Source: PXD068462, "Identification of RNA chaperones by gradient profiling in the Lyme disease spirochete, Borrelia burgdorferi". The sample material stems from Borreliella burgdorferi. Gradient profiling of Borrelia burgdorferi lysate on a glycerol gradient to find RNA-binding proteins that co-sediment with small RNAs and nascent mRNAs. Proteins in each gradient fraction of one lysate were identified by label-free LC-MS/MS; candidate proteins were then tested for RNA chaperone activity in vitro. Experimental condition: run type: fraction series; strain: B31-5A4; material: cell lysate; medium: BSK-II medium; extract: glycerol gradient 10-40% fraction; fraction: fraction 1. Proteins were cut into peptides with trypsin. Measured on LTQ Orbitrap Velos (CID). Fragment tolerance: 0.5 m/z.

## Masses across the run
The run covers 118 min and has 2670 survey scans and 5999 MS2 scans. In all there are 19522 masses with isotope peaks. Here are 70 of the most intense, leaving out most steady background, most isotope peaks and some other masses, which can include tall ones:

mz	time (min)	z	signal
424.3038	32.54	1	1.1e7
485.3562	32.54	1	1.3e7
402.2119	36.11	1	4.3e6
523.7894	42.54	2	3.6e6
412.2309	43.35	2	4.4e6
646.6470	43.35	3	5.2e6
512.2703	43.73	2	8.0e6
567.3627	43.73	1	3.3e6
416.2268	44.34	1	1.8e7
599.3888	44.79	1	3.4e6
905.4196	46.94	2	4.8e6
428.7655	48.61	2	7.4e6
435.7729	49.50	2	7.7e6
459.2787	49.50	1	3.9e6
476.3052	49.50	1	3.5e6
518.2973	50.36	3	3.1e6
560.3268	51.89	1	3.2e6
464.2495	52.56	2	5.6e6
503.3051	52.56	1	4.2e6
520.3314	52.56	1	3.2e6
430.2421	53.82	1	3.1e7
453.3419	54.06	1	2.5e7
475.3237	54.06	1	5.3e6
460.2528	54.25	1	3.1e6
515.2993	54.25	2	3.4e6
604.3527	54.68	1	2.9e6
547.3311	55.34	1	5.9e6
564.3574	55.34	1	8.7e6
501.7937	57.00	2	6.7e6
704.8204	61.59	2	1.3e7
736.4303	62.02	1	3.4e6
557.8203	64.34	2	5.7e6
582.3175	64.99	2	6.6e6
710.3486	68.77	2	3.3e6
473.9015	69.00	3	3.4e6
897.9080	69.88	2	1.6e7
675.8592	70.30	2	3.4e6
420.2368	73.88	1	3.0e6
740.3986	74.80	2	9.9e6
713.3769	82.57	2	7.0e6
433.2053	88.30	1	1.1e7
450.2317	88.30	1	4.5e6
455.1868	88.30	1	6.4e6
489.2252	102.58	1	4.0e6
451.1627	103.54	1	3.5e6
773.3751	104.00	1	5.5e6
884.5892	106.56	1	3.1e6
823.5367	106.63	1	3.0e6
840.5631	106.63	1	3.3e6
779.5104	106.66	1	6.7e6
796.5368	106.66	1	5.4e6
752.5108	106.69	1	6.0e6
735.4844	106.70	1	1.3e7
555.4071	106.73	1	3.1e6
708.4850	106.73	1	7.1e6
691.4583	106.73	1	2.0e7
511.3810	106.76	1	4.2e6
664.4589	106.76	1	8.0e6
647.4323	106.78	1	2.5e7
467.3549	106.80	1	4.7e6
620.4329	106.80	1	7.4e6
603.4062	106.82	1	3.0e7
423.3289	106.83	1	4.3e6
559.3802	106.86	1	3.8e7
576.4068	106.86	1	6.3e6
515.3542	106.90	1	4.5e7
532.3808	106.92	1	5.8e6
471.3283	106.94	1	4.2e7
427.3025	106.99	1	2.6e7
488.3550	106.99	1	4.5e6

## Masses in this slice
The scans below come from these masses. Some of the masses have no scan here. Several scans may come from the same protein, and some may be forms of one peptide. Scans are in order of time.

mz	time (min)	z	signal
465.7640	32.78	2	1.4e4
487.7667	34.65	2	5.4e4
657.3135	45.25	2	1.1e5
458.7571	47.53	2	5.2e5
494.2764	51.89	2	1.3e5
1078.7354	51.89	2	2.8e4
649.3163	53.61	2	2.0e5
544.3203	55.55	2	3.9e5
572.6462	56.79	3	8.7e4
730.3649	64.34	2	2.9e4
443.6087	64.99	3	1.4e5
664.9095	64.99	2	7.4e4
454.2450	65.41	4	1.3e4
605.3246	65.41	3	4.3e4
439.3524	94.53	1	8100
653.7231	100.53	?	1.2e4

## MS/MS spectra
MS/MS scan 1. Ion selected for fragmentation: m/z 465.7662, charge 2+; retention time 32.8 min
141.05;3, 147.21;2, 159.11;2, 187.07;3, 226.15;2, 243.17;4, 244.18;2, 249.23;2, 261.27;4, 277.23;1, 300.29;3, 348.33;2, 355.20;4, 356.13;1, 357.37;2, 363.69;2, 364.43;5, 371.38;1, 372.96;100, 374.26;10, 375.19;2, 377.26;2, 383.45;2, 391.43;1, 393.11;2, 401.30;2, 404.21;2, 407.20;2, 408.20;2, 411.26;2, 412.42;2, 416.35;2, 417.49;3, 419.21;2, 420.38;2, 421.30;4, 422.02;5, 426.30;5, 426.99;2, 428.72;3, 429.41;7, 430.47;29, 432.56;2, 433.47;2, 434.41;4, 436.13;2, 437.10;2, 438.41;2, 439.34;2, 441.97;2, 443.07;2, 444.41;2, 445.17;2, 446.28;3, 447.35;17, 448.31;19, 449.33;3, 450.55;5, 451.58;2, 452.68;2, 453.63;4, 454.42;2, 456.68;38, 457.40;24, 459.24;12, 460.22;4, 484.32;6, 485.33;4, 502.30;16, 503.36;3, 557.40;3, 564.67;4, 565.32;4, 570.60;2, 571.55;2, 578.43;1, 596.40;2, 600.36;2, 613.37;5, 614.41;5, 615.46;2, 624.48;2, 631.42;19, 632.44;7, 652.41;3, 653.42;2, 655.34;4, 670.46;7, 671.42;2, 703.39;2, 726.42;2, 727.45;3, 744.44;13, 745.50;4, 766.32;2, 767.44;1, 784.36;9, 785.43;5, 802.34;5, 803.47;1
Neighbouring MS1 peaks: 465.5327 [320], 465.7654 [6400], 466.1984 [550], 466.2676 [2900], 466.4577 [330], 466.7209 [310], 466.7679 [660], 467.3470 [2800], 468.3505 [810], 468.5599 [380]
Peak assignments:
m/z 147.21: y1 +K
m/z 261.27: y2 +N
m/z 374.26: y3 +I
m/z 502.30: y4 +K
m/z 631.42: y5 +E
m/z 744.44: y6 +L
m/z 372.96: y6++
m/z 430.47: y7++ +D
m/z 187.07: b2 +AD
m/z 300.29: b3 +L
m/z 557.40: b5 +EK
m/z 670.46: b6 +I
m/z 784.36: b7 +N
m/z 243.17: y2-H2O
m/z 613.37: y5-H2O
m/z 727.45: y6-NH3
m/z 411.26: b4-H2O
m/z 652.41: b6-H2O
m/z 456.68: prec-H2O++
m/z 375.19: y3 13C
m/z 503.36: y4 13C
m/z 632.44: y5 13C
m/z 671.42: b6 13C
m/z 745.50: y6 13C
m/z 785.43: b7 13C
Proposed sequence: ADLEKINK
Confidence: secure, 99%

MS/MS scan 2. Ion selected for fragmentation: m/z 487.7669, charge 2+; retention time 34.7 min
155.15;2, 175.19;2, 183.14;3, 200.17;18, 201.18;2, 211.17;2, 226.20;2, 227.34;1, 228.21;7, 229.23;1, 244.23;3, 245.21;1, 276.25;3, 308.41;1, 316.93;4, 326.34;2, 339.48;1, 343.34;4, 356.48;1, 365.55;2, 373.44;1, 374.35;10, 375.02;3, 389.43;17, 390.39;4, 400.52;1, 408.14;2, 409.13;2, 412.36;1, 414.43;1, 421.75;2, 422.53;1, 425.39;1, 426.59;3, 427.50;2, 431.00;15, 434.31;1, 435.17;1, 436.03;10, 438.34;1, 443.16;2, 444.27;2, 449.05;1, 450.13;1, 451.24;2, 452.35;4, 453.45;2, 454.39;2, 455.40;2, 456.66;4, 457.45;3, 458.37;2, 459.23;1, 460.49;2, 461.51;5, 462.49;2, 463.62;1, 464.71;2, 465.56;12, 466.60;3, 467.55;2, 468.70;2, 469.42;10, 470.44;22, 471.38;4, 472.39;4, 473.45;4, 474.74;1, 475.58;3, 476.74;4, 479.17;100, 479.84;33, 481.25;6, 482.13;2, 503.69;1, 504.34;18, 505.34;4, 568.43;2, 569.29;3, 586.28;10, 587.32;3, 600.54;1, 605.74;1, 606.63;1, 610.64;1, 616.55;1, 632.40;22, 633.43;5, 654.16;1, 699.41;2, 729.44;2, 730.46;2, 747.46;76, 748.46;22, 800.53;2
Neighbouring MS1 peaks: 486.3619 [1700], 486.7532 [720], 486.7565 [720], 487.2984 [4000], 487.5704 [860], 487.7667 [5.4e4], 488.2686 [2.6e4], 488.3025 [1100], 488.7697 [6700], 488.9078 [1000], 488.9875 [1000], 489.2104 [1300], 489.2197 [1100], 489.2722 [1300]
Peak assignments:
m/z 175.19: y1 +R
m/z 276.25: y2 +T
m/z 389.43: y3 +L
m/z 504.34: y4 +D
m/z 632.40: y5 +K
m/z 747.46: y6 +D
m/z 374.35: y6++
m/z 431.00: y7++ +I
m/z 228.21: b2 +NI
m/z 343.34: b3 +D
m/z 586.28: b5 +KD
m/z 729.44: y6-H2O
m/z 730.46: y6-NH3
m/z 211.17: b2-NH3
m/z 569.29: b5-NH3
m/z 200.17: a2
m/z 479.17: prec-H2O++
m/z 390.39: y3 13C
m/z 505.34: y4 13C
m/z 587.32: b5 13C
m/z 633.43: y5 13C
m/z 748.46: y6 13C
Proposed sequence: NIDKDLTR
Confidence: secure, 99%

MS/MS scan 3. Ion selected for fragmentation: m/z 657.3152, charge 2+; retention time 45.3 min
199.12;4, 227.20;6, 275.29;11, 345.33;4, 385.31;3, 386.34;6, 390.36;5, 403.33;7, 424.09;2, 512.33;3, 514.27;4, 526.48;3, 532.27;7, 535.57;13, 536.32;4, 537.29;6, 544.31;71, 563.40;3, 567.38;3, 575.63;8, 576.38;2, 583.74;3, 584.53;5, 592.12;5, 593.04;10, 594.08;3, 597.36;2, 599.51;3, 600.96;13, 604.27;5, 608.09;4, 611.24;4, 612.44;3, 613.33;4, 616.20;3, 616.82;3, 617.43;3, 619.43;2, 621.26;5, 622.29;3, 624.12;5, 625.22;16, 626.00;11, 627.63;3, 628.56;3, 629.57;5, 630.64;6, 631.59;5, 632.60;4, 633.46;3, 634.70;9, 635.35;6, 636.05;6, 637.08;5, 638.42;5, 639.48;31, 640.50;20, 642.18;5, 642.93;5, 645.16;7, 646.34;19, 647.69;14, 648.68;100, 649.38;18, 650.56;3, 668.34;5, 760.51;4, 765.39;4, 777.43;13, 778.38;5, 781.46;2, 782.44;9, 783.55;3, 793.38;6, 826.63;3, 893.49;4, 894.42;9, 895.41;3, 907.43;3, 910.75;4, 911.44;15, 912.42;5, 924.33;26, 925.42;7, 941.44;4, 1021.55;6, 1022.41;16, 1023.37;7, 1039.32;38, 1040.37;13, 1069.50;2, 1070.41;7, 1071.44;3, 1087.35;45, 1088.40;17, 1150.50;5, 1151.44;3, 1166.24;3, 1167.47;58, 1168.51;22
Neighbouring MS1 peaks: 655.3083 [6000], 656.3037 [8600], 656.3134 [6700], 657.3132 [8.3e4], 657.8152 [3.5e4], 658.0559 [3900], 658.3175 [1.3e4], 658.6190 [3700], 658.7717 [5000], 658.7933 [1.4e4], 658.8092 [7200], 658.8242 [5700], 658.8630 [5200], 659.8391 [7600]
Peak assignments:
m/z 275.29: y2 +KQ
m/z 403.33: y3 +Q
m/z 532.27: y4 +E
m/z 646.34: y5 +N
m/z 777.43: y6 +M
m/z 924.33: y7 +M(+15.99)
m/z 1087.35: y8 +Y
m/z 544.31: y8++
m/z 600.96: y9++ +L
m/z 227.20: b2 +IL
m/z 390.36: b3 +Y
m/z 537.29: b4 +M(+15.99)
m/z 668.34: b5 +M
m/z 782.44: b6 +N
m/z 911.44: b7 +E
m/z 1039.32: b8 +Q
m/z 1167.47: b9 +K
m/z 514.27: y4-H2O
m/z 907.43: y7-NH3
m/z 1069.50: y8-H2O
m/z 1070.41: y8-NH3
m/z 765.39: b6-NH3
m/z 893.49: b7-H2O
m/z 894.42: b7-NH3
m/z 1021.55: b8-H2O
m/z 1022.41: b8-NH3
m/z 1150.50: b9-NH3
m/z 199.12: a2
m/z 648.68: prec-H2O++
m/z 778.38: y6 13C
m/z 783.55: b6 13C
m/z 895.41: b7-NH3 13C
m/z 912.42: b7 13C
m/z 925.42: y7 13C
m/z 1023.37: b8-NH3 13C
m/z 1040.37: b8 13C
m/z 1071.44: y8-NH3 13C
m/z 1088.40: y8 13C
m/z 1151.44: b9-NH3 13C
m/z 1168.51: b9 13C
Proposed sequence: ILYM(+15.99)MNEQKQ
Confidence: secure, 98%

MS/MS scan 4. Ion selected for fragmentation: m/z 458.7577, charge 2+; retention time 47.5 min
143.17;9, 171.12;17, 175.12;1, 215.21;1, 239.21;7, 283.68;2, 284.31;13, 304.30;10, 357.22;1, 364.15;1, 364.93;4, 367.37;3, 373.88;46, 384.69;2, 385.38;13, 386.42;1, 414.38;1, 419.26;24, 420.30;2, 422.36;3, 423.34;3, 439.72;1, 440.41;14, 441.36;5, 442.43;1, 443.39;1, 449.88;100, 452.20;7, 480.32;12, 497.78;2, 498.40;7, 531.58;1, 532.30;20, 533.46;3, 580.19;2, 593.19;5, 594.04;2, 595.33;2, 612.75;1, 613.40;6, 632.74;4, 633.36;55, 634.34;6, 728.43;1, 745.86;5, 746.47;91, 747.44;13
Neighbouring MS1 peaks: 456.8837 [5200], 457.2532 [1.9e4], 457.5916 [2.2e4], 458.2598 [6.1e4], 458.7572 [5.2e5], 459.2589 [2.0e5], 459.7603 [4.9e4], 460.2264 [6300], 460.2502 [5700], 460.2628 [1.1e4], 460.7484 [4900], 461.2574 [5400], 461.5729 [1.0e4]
Peak assignments:
m/z 304.30: y2 +ER
m/z 419.26: y3 +N(+0.98)
m/z 532.30: y4 +L
m/z 385.38: b4
m/z 498.40: b5 +L
m/z 613.40: b6 +N(+0.98)
m/z 367.37: b4-H2O
m/z 480.32: b5-H2O
m/z 449.88: prec-H2O++
m/z 386.42: b4 13C
m/z 420.30: y3 13C
m/z 533.46: y4 13C
Proposed sequence: AISLLN(+0.98)ER
Confidence: secure, 98%

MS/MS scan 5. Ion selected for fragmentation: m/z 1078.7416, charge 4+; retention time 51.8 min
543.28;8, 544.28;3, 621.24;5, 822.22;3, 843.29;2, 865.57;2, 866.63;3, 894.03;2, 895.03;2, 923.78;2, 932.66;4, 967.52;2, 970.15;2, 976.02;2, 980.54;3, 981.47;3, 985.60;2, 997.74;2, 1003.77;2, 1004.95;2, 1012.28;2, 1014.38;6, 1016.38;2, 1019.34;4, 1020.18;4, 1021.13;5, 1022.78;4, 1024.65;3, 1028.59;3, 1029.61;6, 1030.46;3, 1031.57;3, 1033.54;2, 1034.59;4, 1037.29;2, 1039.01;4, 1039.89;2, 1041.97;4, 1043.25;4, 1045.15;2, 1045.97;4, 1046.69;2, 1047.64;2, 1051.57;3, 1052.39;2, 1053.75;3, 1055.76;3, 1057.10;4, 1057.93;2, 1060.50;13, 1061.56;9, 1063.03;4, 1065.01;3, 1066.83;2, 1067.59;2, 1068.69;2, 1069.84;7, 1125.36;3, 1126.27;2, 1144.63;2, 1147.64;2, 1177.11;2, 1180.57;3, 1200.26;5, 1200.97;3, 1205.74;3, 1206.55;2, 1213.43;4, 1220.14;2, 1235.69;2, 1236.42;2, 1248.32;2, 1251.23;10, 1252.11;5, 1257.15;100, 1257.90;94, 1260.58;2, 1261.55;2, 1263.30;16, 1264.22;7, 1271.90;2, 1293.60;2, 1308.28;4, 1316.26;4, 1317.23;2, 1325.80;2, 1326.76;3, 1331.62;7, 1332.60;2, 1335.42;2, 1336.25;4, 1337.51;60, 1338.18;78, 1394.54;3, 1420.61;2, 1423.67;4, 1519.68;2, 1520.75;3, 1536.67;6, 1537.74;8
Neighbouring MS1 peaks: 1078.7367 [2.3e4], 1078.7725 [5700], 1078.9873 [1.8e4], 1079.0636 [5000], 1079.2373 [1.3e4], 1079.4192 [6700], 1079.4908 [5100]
Peak assignments: -
Proposed sequence: unknown

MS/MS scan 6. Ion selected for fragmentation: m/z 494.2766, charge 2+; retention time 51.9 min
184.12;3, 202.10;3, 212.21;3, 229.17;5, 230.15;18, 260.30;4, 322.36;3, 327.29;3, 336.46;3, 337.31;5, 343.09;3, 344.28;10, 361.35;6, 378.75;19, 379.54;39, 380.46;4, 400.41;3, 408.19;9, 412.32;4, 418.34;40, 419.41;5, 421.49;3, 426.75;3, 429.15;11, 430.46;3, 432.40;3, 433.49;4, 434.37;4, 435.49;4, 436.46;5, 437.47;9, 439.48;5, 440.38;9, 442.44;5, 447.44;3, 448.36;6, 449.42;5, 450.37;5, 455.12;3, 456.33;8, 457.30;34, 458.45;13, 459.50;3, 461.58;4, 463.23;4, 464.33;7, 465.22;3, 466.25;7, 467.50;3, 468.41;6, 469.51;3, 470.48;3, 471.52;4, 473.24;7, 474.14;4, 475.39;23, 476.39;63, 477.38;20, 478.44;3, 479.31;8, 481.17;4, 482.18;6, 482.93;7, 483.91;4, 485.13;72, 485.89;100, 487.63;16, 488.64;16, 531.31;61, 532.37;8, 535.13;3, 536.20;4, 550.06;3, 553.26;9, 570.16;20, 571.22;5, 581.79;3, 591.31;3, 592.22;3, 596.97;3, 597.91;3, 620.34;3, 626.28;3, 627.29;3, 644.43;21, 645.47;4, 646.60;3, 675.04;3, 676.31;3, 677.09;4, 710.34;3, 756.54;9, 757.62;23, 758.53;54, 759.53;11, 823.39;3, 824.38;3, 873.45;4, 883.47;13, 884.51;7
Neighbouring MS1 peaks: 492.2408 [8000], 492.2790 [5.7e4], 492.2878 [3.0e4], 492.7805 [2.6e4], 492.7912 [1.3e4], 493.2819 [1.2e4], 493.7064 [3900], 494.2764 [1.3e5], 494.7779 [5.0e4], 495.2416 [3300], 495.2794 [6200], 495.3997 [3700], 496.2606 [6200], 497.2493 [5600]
Peak assignments:
m/z 260.30: y2 +IK
m/z 361.35: y3 +T
m/z 418.34: y4 +G
m/z 531.31: y5 +I
m/z 644.43: y6 +I
m/z 758.53: y7 +N
m/z 437.47: y8++ +D
m/z 230.15: b2 +ND
m/z 457.30: b4 +NI
m/z 570.16: b5 +I
m/z 212.21: b2-H2O
m/z 440.38: b4-NH3
m/z 553.26: b5-NH3
m/z 202.10: a2
m/z 344.28: b3 or y3-NH3
m/z 485.13: prec-H2O++
m/z 419.41: y4 13C
m/z 458.45: b4 13C
m/z 532.37: y5 13C
m/z 571.22: b5 13C
m/z 645.47: y6 13C
m/z 759.53: y7 13C
Proposed sequence: NDNIIGTIK
Confidence: secure, 99%

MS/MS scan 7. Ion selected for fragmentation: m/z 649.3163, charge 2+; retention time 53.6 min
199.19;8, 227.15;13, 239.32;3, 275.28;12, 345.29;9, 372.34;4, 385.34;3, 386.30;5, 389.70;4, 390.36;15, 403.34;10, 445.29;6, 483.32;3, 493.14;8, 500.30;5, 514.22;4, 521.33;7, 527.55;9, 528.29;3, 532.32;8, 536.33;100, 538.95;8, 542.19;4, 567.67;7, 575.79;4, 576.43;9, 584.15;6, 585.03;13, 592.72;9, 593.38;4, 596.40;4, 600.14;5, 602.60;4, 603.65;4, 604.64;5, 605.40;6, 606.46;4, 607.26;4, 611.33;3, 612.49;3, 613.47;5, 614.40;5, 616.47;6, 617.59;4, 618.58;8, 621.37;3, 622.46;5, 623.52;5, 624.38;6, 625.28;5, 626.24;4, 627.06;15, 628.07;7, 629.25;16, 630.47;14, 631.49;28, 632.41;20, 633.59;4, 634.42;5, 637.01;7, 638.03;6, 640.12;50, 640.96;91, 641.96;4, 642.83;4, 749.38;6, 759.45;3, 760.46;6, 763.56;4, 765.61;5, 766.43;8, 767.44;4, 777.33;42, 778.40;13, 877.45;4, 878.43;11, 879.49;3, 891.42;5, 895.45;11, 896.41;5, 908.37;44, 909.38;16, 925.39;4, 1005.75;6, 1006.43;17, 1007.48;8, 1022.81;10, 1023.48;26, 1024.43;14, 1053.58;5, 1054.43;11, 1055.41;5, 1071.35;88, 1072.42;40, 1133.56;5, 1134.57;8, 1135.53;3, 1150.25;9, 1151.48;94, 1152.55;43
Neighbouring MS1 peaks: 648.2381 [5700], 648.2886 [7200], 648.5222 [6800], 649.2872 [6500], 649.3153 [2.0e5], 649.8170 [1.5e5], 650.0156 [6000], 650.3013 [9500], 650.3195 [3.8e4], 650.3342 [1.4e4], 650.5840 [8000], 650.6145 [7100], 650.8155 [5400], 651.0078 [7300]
Compared with scan 3, the neutral mass is about 16.00 Da lighter. Recurring here: scan 3's b2, b3, y2, y3, y4 and y6. Moved by the same mass: that scan's b4 to 521.33, b6 to 766.43, b7 to 895.45, b8 to 1023.48, b9 to 1151.48.
Peak assignments:
m/z 275.28: y2 +KQ
m/z 403.34: y3 +Q
m/z 532.32: y4 +E
m/z 777.33: y6 +MN
m/z 908.37: y7 +M
m/z 1071.35: y8 +Y
m/z 536.33: y8++
m/z 592.72: y9++ +L
m/z 227.15: b2 +IL
m/z 390.36: b3 +Y
m/z 521.33: b4 +M
m/z 766.43: b6 +MN
m/z 895.45: b7 +E
m/z 1023.48: b8 +Q
m/z 1151.48: b9 +K
m/z 576.43: b9++
m/z 514.22: y4-H2O
m/z 629.25: y5-NH3
m/z 891.42: y7-NH3
m/z 1054.43: y8-NH3
m/z 749.38: b6-NH3
m/z 877.45: b7-H2O
m/z 878.43: b7-NH3
m/z 1006.43: b8-NH3
m/z 1133.56: b9-H2O
m/z 1134.57: b9-NH3
m/z 199.19: a2
m/z 640.12: prec-H2O++
m/z 767.44: b6 13C
m/z 778.40: y6 13C
m/z 879.49: b7-NH3 13C
m/z 896.41: b7 13C
m/z 909.38: y7 13C
m/z 1007.48: b8-NH3 13C
m/z 1024.43: b8 13C
m/z 1055.41: y8-NH3 13C
m/z 1072.42: y8 13C
m/z 1135.53: b9-NH3 13C
m/z 1152.55: b9 13C
Proposed sequence: ILYMMNEQKQ
Confidence: secure, 99%

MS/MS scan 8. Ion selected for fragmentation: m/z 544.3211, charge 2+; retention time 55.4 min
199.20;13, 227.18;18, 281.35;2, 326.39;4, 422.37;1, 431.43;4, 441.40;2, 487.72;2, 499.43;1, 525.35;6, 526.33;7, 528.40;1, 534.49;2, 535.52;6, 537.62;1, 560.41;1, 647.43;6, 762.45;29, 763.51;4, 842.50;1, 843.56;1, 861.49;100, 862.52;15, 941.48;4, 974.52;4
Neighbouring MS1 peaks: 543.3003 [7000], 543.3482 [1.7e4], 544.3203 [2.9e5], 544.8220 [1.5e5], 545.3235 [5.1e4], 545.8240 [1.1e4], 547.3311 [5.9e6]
Peak assignments:
m/z 647.43: y6
m/z 762.45: y7 +D
m/z 861.49: y8 +V
m/z 431.43: y8++
m/z 974.52: y9 +L
m/z 227.18: b2 +IL
m/z 326.39: b3 +V
m/z 441.40: b4 +D
m/z 528.40: b5 +S
m/z 842.50: b8 +NSL
m/z 941.48: b9 +V
m/z 843.56: y8-H2O
m/z 199.20: a2
m/z 535.52: prec-H2O++
m/z 763.51: y7 13C
m/z 862.52: y8 13C
Proposed sequence: ILVDSNSLVK
Confidence: secure, 99%

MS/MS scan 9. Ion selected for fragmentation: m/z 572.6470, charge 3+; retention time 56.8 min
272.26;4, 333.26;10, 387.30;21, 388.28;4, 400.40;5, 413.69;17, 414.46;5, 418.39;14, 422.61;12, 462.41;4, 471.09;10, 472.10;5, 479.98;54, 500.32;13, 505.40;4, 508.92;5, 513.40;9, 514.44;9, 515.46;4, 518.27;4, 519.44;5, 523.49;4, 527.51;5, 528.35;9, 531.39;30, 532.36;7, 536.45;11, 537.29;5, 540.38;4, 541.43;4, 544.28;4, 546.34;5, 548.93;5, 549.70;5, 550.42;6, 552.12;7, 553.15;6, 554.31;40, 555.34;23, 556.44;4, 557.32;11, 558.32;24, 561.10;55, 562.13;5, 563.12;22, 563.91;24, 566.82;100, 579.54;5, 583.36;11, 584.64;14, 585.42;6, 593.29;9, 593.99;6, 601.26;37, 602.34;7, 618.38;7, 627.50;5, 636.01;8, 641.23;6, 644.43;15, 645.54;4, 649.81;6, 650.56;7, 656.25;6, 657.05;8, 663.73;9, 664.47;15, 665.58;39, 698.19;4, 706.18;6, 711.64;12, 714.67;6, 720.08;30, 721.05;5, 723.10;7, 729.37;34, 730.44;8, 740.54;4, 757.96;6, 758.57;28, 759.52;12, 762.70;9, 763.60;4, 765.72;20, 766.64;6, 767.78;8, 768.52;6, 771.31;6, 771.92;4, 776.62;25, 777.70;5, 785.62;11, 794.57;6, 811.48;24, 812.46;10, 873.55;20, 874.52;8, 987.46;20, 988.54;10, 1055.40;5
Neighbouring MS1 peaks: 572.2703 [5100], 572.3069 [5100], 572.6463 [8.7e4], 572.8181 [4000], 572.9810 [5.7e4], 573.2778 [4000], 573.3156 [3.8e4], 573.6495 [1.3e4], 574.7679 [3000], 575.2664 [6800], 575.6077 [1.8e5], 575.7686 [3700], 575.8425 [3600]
Relative to scan 6, this peptide measures about 728.38 Da heavier. The peaks in common include that scan's y4, y5, y6 and y7.
Peak assignments:
m/z 418.39: y4
m/z 531.39: y5 +I
m/z 644.43: y6 +I
m/z 758.57: y7 +N
m/z 873.55: y8 +D
m/z 987.46: y9 +N
m/z 558.32: y10++ +K
m/z 665.58: y12++ +LT
m/z 272.26: b2 +RD
m/z 387.30: b3 +D
m/z 500.32: b4 +L
m/z 601.26: b5 +T
m/z 422.61: b7++ +KN
m/z 479.98: b8++ +D
m/z 593.29: b10++ +NI
m/z 785.62: b14++
m/z 513.40: y5-H2O
m/z 514.44: y5-NH3
m/z 583.36: b5-H2O
m/z 720.08: b13-H2O++
m/z 776.62: b14-H2O++
m/z 729.37: b6 or b13++
m/z 566.82: prec-H2O+++
m/z 388.28: b3 13C
m/z 532.36: y5 13C
m/z 602.34: b5 13C
m/z 645.54: y6 13C
m/z 759.52: y7 13C
m/z 874.52: y8 13C
m/z 988.54: y9 13C
Proposed sequence: RDDLTKNDNIIGTIK
Confidence: secure, 99%

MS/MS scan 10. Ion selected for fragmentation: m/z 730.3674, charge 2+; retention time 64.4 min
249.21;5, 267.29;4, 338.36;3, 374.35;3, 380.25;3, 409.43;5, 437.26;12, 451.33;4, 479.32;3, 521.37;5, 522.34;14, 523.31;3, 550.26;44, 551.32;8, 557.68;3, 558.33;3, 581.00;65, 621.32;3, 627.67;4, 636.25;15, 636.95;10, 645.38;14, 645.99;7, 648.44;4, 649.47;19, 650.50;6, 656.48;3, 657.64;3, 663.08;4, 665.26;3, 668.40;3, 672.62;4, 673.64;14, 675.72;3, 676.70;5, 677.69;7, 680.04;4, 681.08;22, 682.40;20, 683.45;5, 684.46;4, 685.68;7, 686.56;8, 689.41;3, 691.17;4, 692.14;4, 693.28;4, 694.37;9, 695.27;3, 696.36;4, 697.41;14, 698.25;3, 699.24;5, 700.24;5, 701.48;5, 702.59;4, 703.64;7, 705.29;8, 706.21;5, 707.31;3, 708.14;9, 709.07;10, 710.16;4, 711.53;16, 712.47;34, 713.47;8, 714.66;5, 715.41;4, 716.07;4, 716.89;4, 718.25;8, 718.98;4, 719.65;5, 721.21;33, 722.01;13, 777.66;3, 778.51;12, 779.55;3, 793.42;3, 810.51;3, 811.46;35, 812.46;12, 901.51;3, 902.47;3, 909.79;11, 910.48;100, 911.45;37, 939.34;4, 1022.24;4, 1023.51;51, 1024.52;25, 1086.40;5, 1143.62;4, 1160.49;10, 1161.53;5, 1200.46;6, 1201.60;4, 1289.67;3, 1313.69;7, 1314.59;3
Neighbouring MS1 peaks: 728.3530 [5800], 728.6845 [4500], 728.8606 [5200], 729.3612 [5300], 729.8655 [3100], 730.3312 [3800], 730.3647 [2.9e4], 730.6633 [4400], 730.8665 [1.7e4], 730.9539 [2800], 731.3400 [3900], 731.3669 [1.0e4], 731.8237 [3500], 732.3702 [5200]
Peak assignments:
m/z 374.35: y4
m/z 521.37: y5 +F
m/z 810.51: y7 +EC(+57.02)
m/z 909.79: y8 +V
m/z 437.26: b4
m/z 550.26: b5 +I
m/z 649.47: b6 +V
m/z 778.51: b7 +E
m/z 793.42: y7-NH3
m/z 522.34: a5
m/z 721.21: prec-H2O++
m/z 551.32: b5 13C
m/z 650.50: b6 13C
m/z 779.55: b7 13C
Proposed sequence: VAEHIVEC(+57.02)FGGIK via the M+1 peak
Confidence: uncertain, 40%

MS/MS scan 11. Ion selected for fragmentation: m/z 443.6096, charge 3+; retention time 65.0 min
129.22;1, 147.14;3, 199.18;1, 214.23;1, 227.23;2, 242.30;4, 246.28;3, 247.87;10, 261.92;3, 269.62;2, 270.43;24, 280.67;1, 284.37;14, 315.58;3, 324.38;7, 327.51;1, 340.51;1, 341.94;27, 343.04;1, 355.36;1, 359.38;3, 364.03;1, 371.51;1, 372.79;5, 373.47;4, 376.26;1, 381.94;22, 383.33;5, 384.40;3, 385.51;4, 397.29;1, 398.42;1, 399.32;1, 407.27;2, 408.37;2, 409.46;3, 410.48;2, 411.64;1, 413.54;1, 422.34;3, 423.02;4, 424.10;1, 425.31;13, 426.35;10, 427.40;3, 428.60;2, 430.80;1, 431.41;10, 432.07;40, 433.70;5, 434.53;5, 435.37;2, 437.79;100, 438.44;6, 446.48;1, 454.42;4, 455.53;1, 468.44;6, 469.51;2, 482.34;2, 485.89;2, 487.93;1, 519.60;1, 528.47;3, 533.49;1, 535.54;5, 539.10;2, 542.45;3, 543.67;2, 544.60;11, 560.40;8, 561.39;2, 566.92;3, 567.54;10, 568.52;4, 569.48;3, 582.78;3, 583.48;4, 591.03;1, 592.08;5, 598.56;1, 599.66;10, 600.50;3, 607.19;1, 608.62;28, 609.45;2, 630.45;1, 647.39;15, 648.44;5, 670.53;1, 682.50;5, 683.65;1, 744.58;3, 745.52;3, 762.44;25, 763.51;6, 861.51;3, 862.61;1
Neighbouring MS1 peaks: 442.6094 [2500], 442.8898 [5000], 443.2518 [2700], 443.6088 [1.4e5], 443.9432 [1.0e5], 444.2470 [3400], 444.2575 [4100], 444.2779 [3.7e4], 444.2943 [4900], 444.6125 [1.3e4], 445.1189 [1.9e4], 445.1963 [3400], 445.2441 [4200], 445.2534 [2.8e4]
Against scan 8, the neutral mass is about 241.18 Da heavier. Recurring here: scan 8's y6, y7, y8 and y8++. Shifted by that mass: scan 8's b2 to 468.44 (b4 here), b3 to 567.54 (b5 here), b4 to 682.50 (b6 here).
Peak assignments:
m/z 147.14: y1 +K
m/z 246.28: y2 +V
m/z 359.38: y3 +L
m/z 560.40: y5 +NS
m/z 647.39: y6 +S
m/z 324.38: y6++
m/z 762.44: y7 +D
m/z 381.94: y7++
m/z 861.51: y8 +V
m/z 431.41: y8++
m/z 544.60: y10++ +IL
m/z 608.62: y11++ +K
m/z 242.30: b2 +IK
m/z 468.44: b4 +IL
m/z 567.54: b5 +V
m/z 284.37: b5++
m/z 682.50: b6 +D
m/z 341.94: b6++
m/z 485.89: b9++ +SNS
m/z 592.08: b11++ +LV
m/z 599.66: y11-H2O++
m/z 437.79: prec-H2O+++
m/z 469.51: b4 13C
m/z 561.39: y5 13C
m/z 568.52: b5 13C
m/z 648.44: y6 13C
m/z 683.65: b6 13C
m/z 763.51: y7 13C
m/z 862.61: y8 13C
Proposed sequence: IKILVDSNSLVK
Confidence: secure, 99%

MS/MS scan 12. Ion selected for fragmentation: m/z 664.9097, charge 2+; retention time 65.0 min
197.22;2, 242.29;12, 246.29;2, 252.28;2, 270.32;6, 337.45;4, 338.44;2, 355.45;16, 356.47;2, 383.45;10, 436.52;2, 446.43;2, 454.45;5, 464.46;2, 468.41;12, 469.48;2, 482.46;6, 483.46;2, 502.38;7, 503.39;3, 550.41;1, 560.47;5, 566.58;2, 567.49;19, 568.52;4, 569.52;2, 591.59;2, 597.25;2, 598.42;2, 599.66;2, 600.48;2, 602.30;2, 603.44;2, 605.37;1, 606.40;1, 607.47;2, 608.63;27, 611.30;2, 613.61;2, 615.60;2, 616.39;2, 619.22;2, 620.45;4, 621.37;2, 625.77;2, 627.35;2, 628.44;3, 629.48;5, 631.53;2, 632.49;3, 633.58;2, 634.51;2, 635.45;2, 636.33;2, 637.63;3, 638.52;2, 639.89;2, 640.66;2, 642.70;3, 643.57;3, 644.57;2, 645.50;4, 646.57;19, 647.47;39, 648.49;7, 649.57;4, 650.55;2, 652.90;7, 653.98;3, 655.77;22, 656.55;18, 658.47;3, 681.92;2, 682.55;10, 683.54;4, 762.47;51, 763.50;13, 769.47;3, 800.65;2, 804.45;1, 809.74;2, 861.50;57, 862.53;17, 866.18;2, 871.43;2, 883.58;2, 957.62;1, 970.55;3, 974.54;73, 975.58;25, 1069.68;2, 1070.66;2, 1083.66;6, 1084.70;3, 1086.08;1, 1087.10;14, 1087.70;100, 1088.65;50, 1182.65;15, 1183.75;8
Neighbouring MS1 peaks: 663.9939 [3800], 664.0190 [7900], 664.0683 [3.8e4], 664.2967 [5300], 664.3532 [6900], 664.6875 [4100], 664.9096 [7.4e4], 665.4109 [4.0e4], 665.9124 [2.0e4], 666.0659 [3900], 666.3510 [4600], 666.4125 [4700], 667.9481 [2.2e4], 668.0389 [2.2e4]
Same neutral mass as scan 11, in a different charge state and at about the same time. Recurring here: scan 11's b5, b6, y2, y5, y6, y7, y8 and y11++.
Peak assignments:
m/z 246.29: y2 +VK
m/z 446.43: y4 +SL
m/z 560.47: y5 +N
m/z 647.47: y6 +S
m/z 762.47: y7 +D
m/z 861.50: y8 +V
m/z 974.54: y9 +L
m/z 1087.70: y10 +I
m/z 608.63: y11++ +K
m/z 242.29: b2 +IK
m/z 355.45: b3 +I
m/z 468.41: b4 +L
m/z 567.49: b5 +V
m/z 682.55: b6 +D
m/z 769.47: b7 +S
m/z 883.58: b8 +N
m/z 970.55: b9 +S
m/z 1083.66: b10 +L
m/z 1182.65: b11 +V
m/z 629.48: y6-H2O
m/z 1069.68: y10-H2O
m/z 337.45: b3-H2O
m/z 655.77: prec-H2O++
m/z 356.47: b3 13C
m/z 469.48: b4 13C
m/z 568.52: b5 13C
m/z 648.49: y6 13C
m/z 683.54: b6 13C
m/z 763.50: y7 13C
m/z 862.53: y8 13C
m/z 975.58: y9 13C
m/z 1084.70: b10 13C
m/z 1088.65: y10 13C
m/z 1183.75: b11 13C
Proposed sequence: IKILVDSNSLVK
Confidence: secure, 99%

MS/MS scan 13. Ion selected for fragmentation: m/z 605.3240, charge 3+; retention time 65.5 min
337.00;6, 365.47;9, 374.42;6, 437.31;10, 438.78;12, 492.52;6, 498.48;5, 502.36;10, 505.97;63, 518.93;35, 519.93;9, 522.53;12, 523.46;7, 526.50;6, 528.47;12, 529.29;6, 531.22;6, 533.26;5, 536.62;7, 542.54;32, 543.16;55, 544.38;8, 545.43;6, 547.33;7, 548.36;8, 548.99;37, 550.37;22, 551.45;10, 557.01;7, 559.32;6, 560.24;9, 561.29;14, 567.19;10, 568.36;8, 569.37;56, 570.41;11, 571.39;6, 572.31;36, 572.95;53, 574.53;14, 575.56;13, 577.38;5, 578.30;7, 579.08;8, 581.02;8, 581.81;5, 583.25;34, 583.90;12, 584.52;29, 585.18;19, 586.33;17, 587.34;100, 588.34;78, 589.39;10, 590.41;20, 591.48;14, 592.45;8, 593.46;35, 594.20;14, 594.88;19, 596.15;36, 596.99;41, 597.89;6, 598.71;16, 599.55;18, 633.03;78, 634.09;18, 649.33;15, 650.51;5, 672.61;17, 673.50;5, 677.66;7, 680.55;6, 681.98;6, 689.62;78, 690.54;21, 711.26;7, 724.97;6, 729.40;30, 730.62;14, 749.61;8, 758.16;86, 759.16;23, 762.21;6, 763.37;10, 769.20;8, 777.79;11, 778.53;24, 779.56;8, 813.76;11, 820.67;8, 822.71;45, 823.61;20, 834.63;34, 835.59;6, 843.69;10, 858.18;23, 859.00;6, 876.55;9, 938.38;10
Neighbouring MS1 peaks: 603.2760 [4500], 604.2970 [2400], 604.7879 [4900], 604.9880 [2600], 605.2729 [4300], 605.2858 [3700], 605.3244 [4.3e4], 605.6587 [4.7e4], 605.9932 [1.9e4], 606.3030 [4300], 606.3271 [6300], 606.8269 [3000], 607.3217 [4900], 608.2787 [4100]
Peak assignments:
m/z 374.42: y3 +NIK
m/z 502.36: y4 +K
m/z 672.61: y6 +GI
m/z 729.40: y7 +G
m/z 365.47: y7++
m/z 876.55: y8 +F
m/z 438.78: y8++
m/z 518.93: y9++ +C(+57.02)
m/z 583.25: y10++ +E
m/z 633.03: y11++ +V
m/z 689.62: y12++ +I
m/z 758.16: y13++ +H
m/z 505.97: y13+++
m/z 822.71: y14++ +E
m/z 548.99: y14+++
m/z 858.18: y15++ +A
m/z 437.31: b4
m/z 550.37: b5 +I
m/z 649.33: b6 +V
m/z 778.53: b7 +E
m/z 938.38: b8 +C(+57.02)
m/z 834.63: b15++
m/z 599.55: prec-H2O+++
m/z 551.45: b5 13C
m/z 650.51: b6 13C
m/z 673.50: y6 13C
m/z 779.56: b7 13C
Proposed sequence: VAEHIVEC(+57.02)FGGIKNIK
Confidence: secure, 99%

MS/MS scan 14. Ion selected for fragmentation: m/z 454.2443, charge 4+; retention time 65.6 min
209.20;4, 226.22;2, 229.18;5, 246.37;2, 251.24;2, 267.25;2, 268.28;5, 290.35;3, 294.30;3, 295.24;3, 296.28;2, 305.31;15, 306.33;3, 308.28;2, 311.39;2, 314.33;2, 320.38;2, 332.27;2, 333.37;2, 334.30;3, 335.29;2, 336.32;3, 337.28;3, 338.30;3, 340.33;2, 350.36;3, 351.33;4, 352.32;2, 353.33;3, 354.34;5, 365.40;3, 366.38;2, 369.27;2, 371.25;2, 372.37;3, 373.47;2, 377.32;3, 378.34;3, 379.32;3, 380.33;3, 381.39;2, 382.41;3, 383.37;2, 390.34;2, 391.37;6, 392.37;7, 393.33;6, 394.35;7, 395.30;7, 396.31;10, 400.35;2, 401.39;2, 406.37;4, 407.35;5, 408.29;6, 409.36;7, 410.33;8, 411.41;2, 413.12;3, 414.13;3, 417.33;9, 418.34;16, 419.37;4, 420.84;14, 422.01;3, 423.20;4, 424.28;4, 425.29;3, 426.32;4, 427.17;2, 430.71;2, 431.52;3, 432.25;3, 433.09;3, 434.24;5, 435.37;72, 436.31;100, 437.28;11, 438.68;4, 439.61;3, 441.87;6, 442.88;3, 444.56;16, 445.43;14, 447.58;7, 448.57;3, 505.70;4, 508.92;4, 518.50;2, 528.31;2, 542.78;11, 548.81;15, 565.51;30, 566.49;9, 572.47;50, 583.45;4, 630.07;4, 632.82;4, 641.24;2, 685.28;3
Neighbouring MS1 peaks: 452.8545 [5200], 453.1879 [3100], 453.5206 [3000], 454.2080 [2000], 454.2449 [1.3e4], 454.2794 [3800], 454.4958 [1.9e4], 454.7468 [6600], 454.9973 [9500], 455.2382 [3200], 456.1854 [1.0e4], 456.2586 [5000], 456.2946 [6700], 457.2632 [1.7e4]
Peak assignments:
m/z 548.81: y14+++
Proposed sequence: VAEHIVEC(+57.02)FGGIKNIK
Confidence: probable, 90%

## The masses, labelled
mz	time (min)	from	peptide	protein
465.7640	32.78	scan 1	ADLEKINK	BB_0367
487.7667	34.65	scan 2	NIDKDLTR	BB_0367
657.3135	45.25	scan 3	ILYM(+15.99)MNEQKQ	BB_0367
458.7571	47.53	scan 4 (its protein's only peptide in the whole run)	AISLLN(+0.98)ER	topA (rests on one peptide)
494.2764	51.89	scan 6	NDNIIGTIK	BB_0367
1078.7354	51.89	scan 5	unassigned	-
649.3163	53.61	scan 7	ILYMMNEQKQ	BB_0367
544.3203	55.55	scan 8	ILVDSNSLVK	BB_0367
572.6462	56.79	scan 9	RDDLTKNDNIIGTIK	BB_0367
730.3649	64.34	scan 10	VAEHIVEC(+57.02)FGGIK via the M+1 peak (only a guess)	BB_0367, if the peptide is right
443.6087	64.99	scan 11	IKILVDSNSLVK	BB_0367
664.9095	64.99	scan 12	IKILVDSNSLVK	BB_0367
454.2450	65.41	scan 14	VAEHIVEC(+57.02)FGGIKNIK	BB_0367
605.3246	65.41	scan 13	VAEHIVEC(+57.02)FGGIKNIK	BB_0367
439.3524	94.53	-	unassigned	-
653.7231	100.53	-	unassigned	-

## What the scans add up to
- Scans 1, 2, 3, 6, 7, 8, 9, 11, 12, 13 and 14: 8 peptides of Putative phosphotransferase enzyme IIB component BB_0367 (BB_0367, O51340). These scans cover residues 2-9, 12-62 and 83-92 of its 92 residues. Scan 10 may belong here too.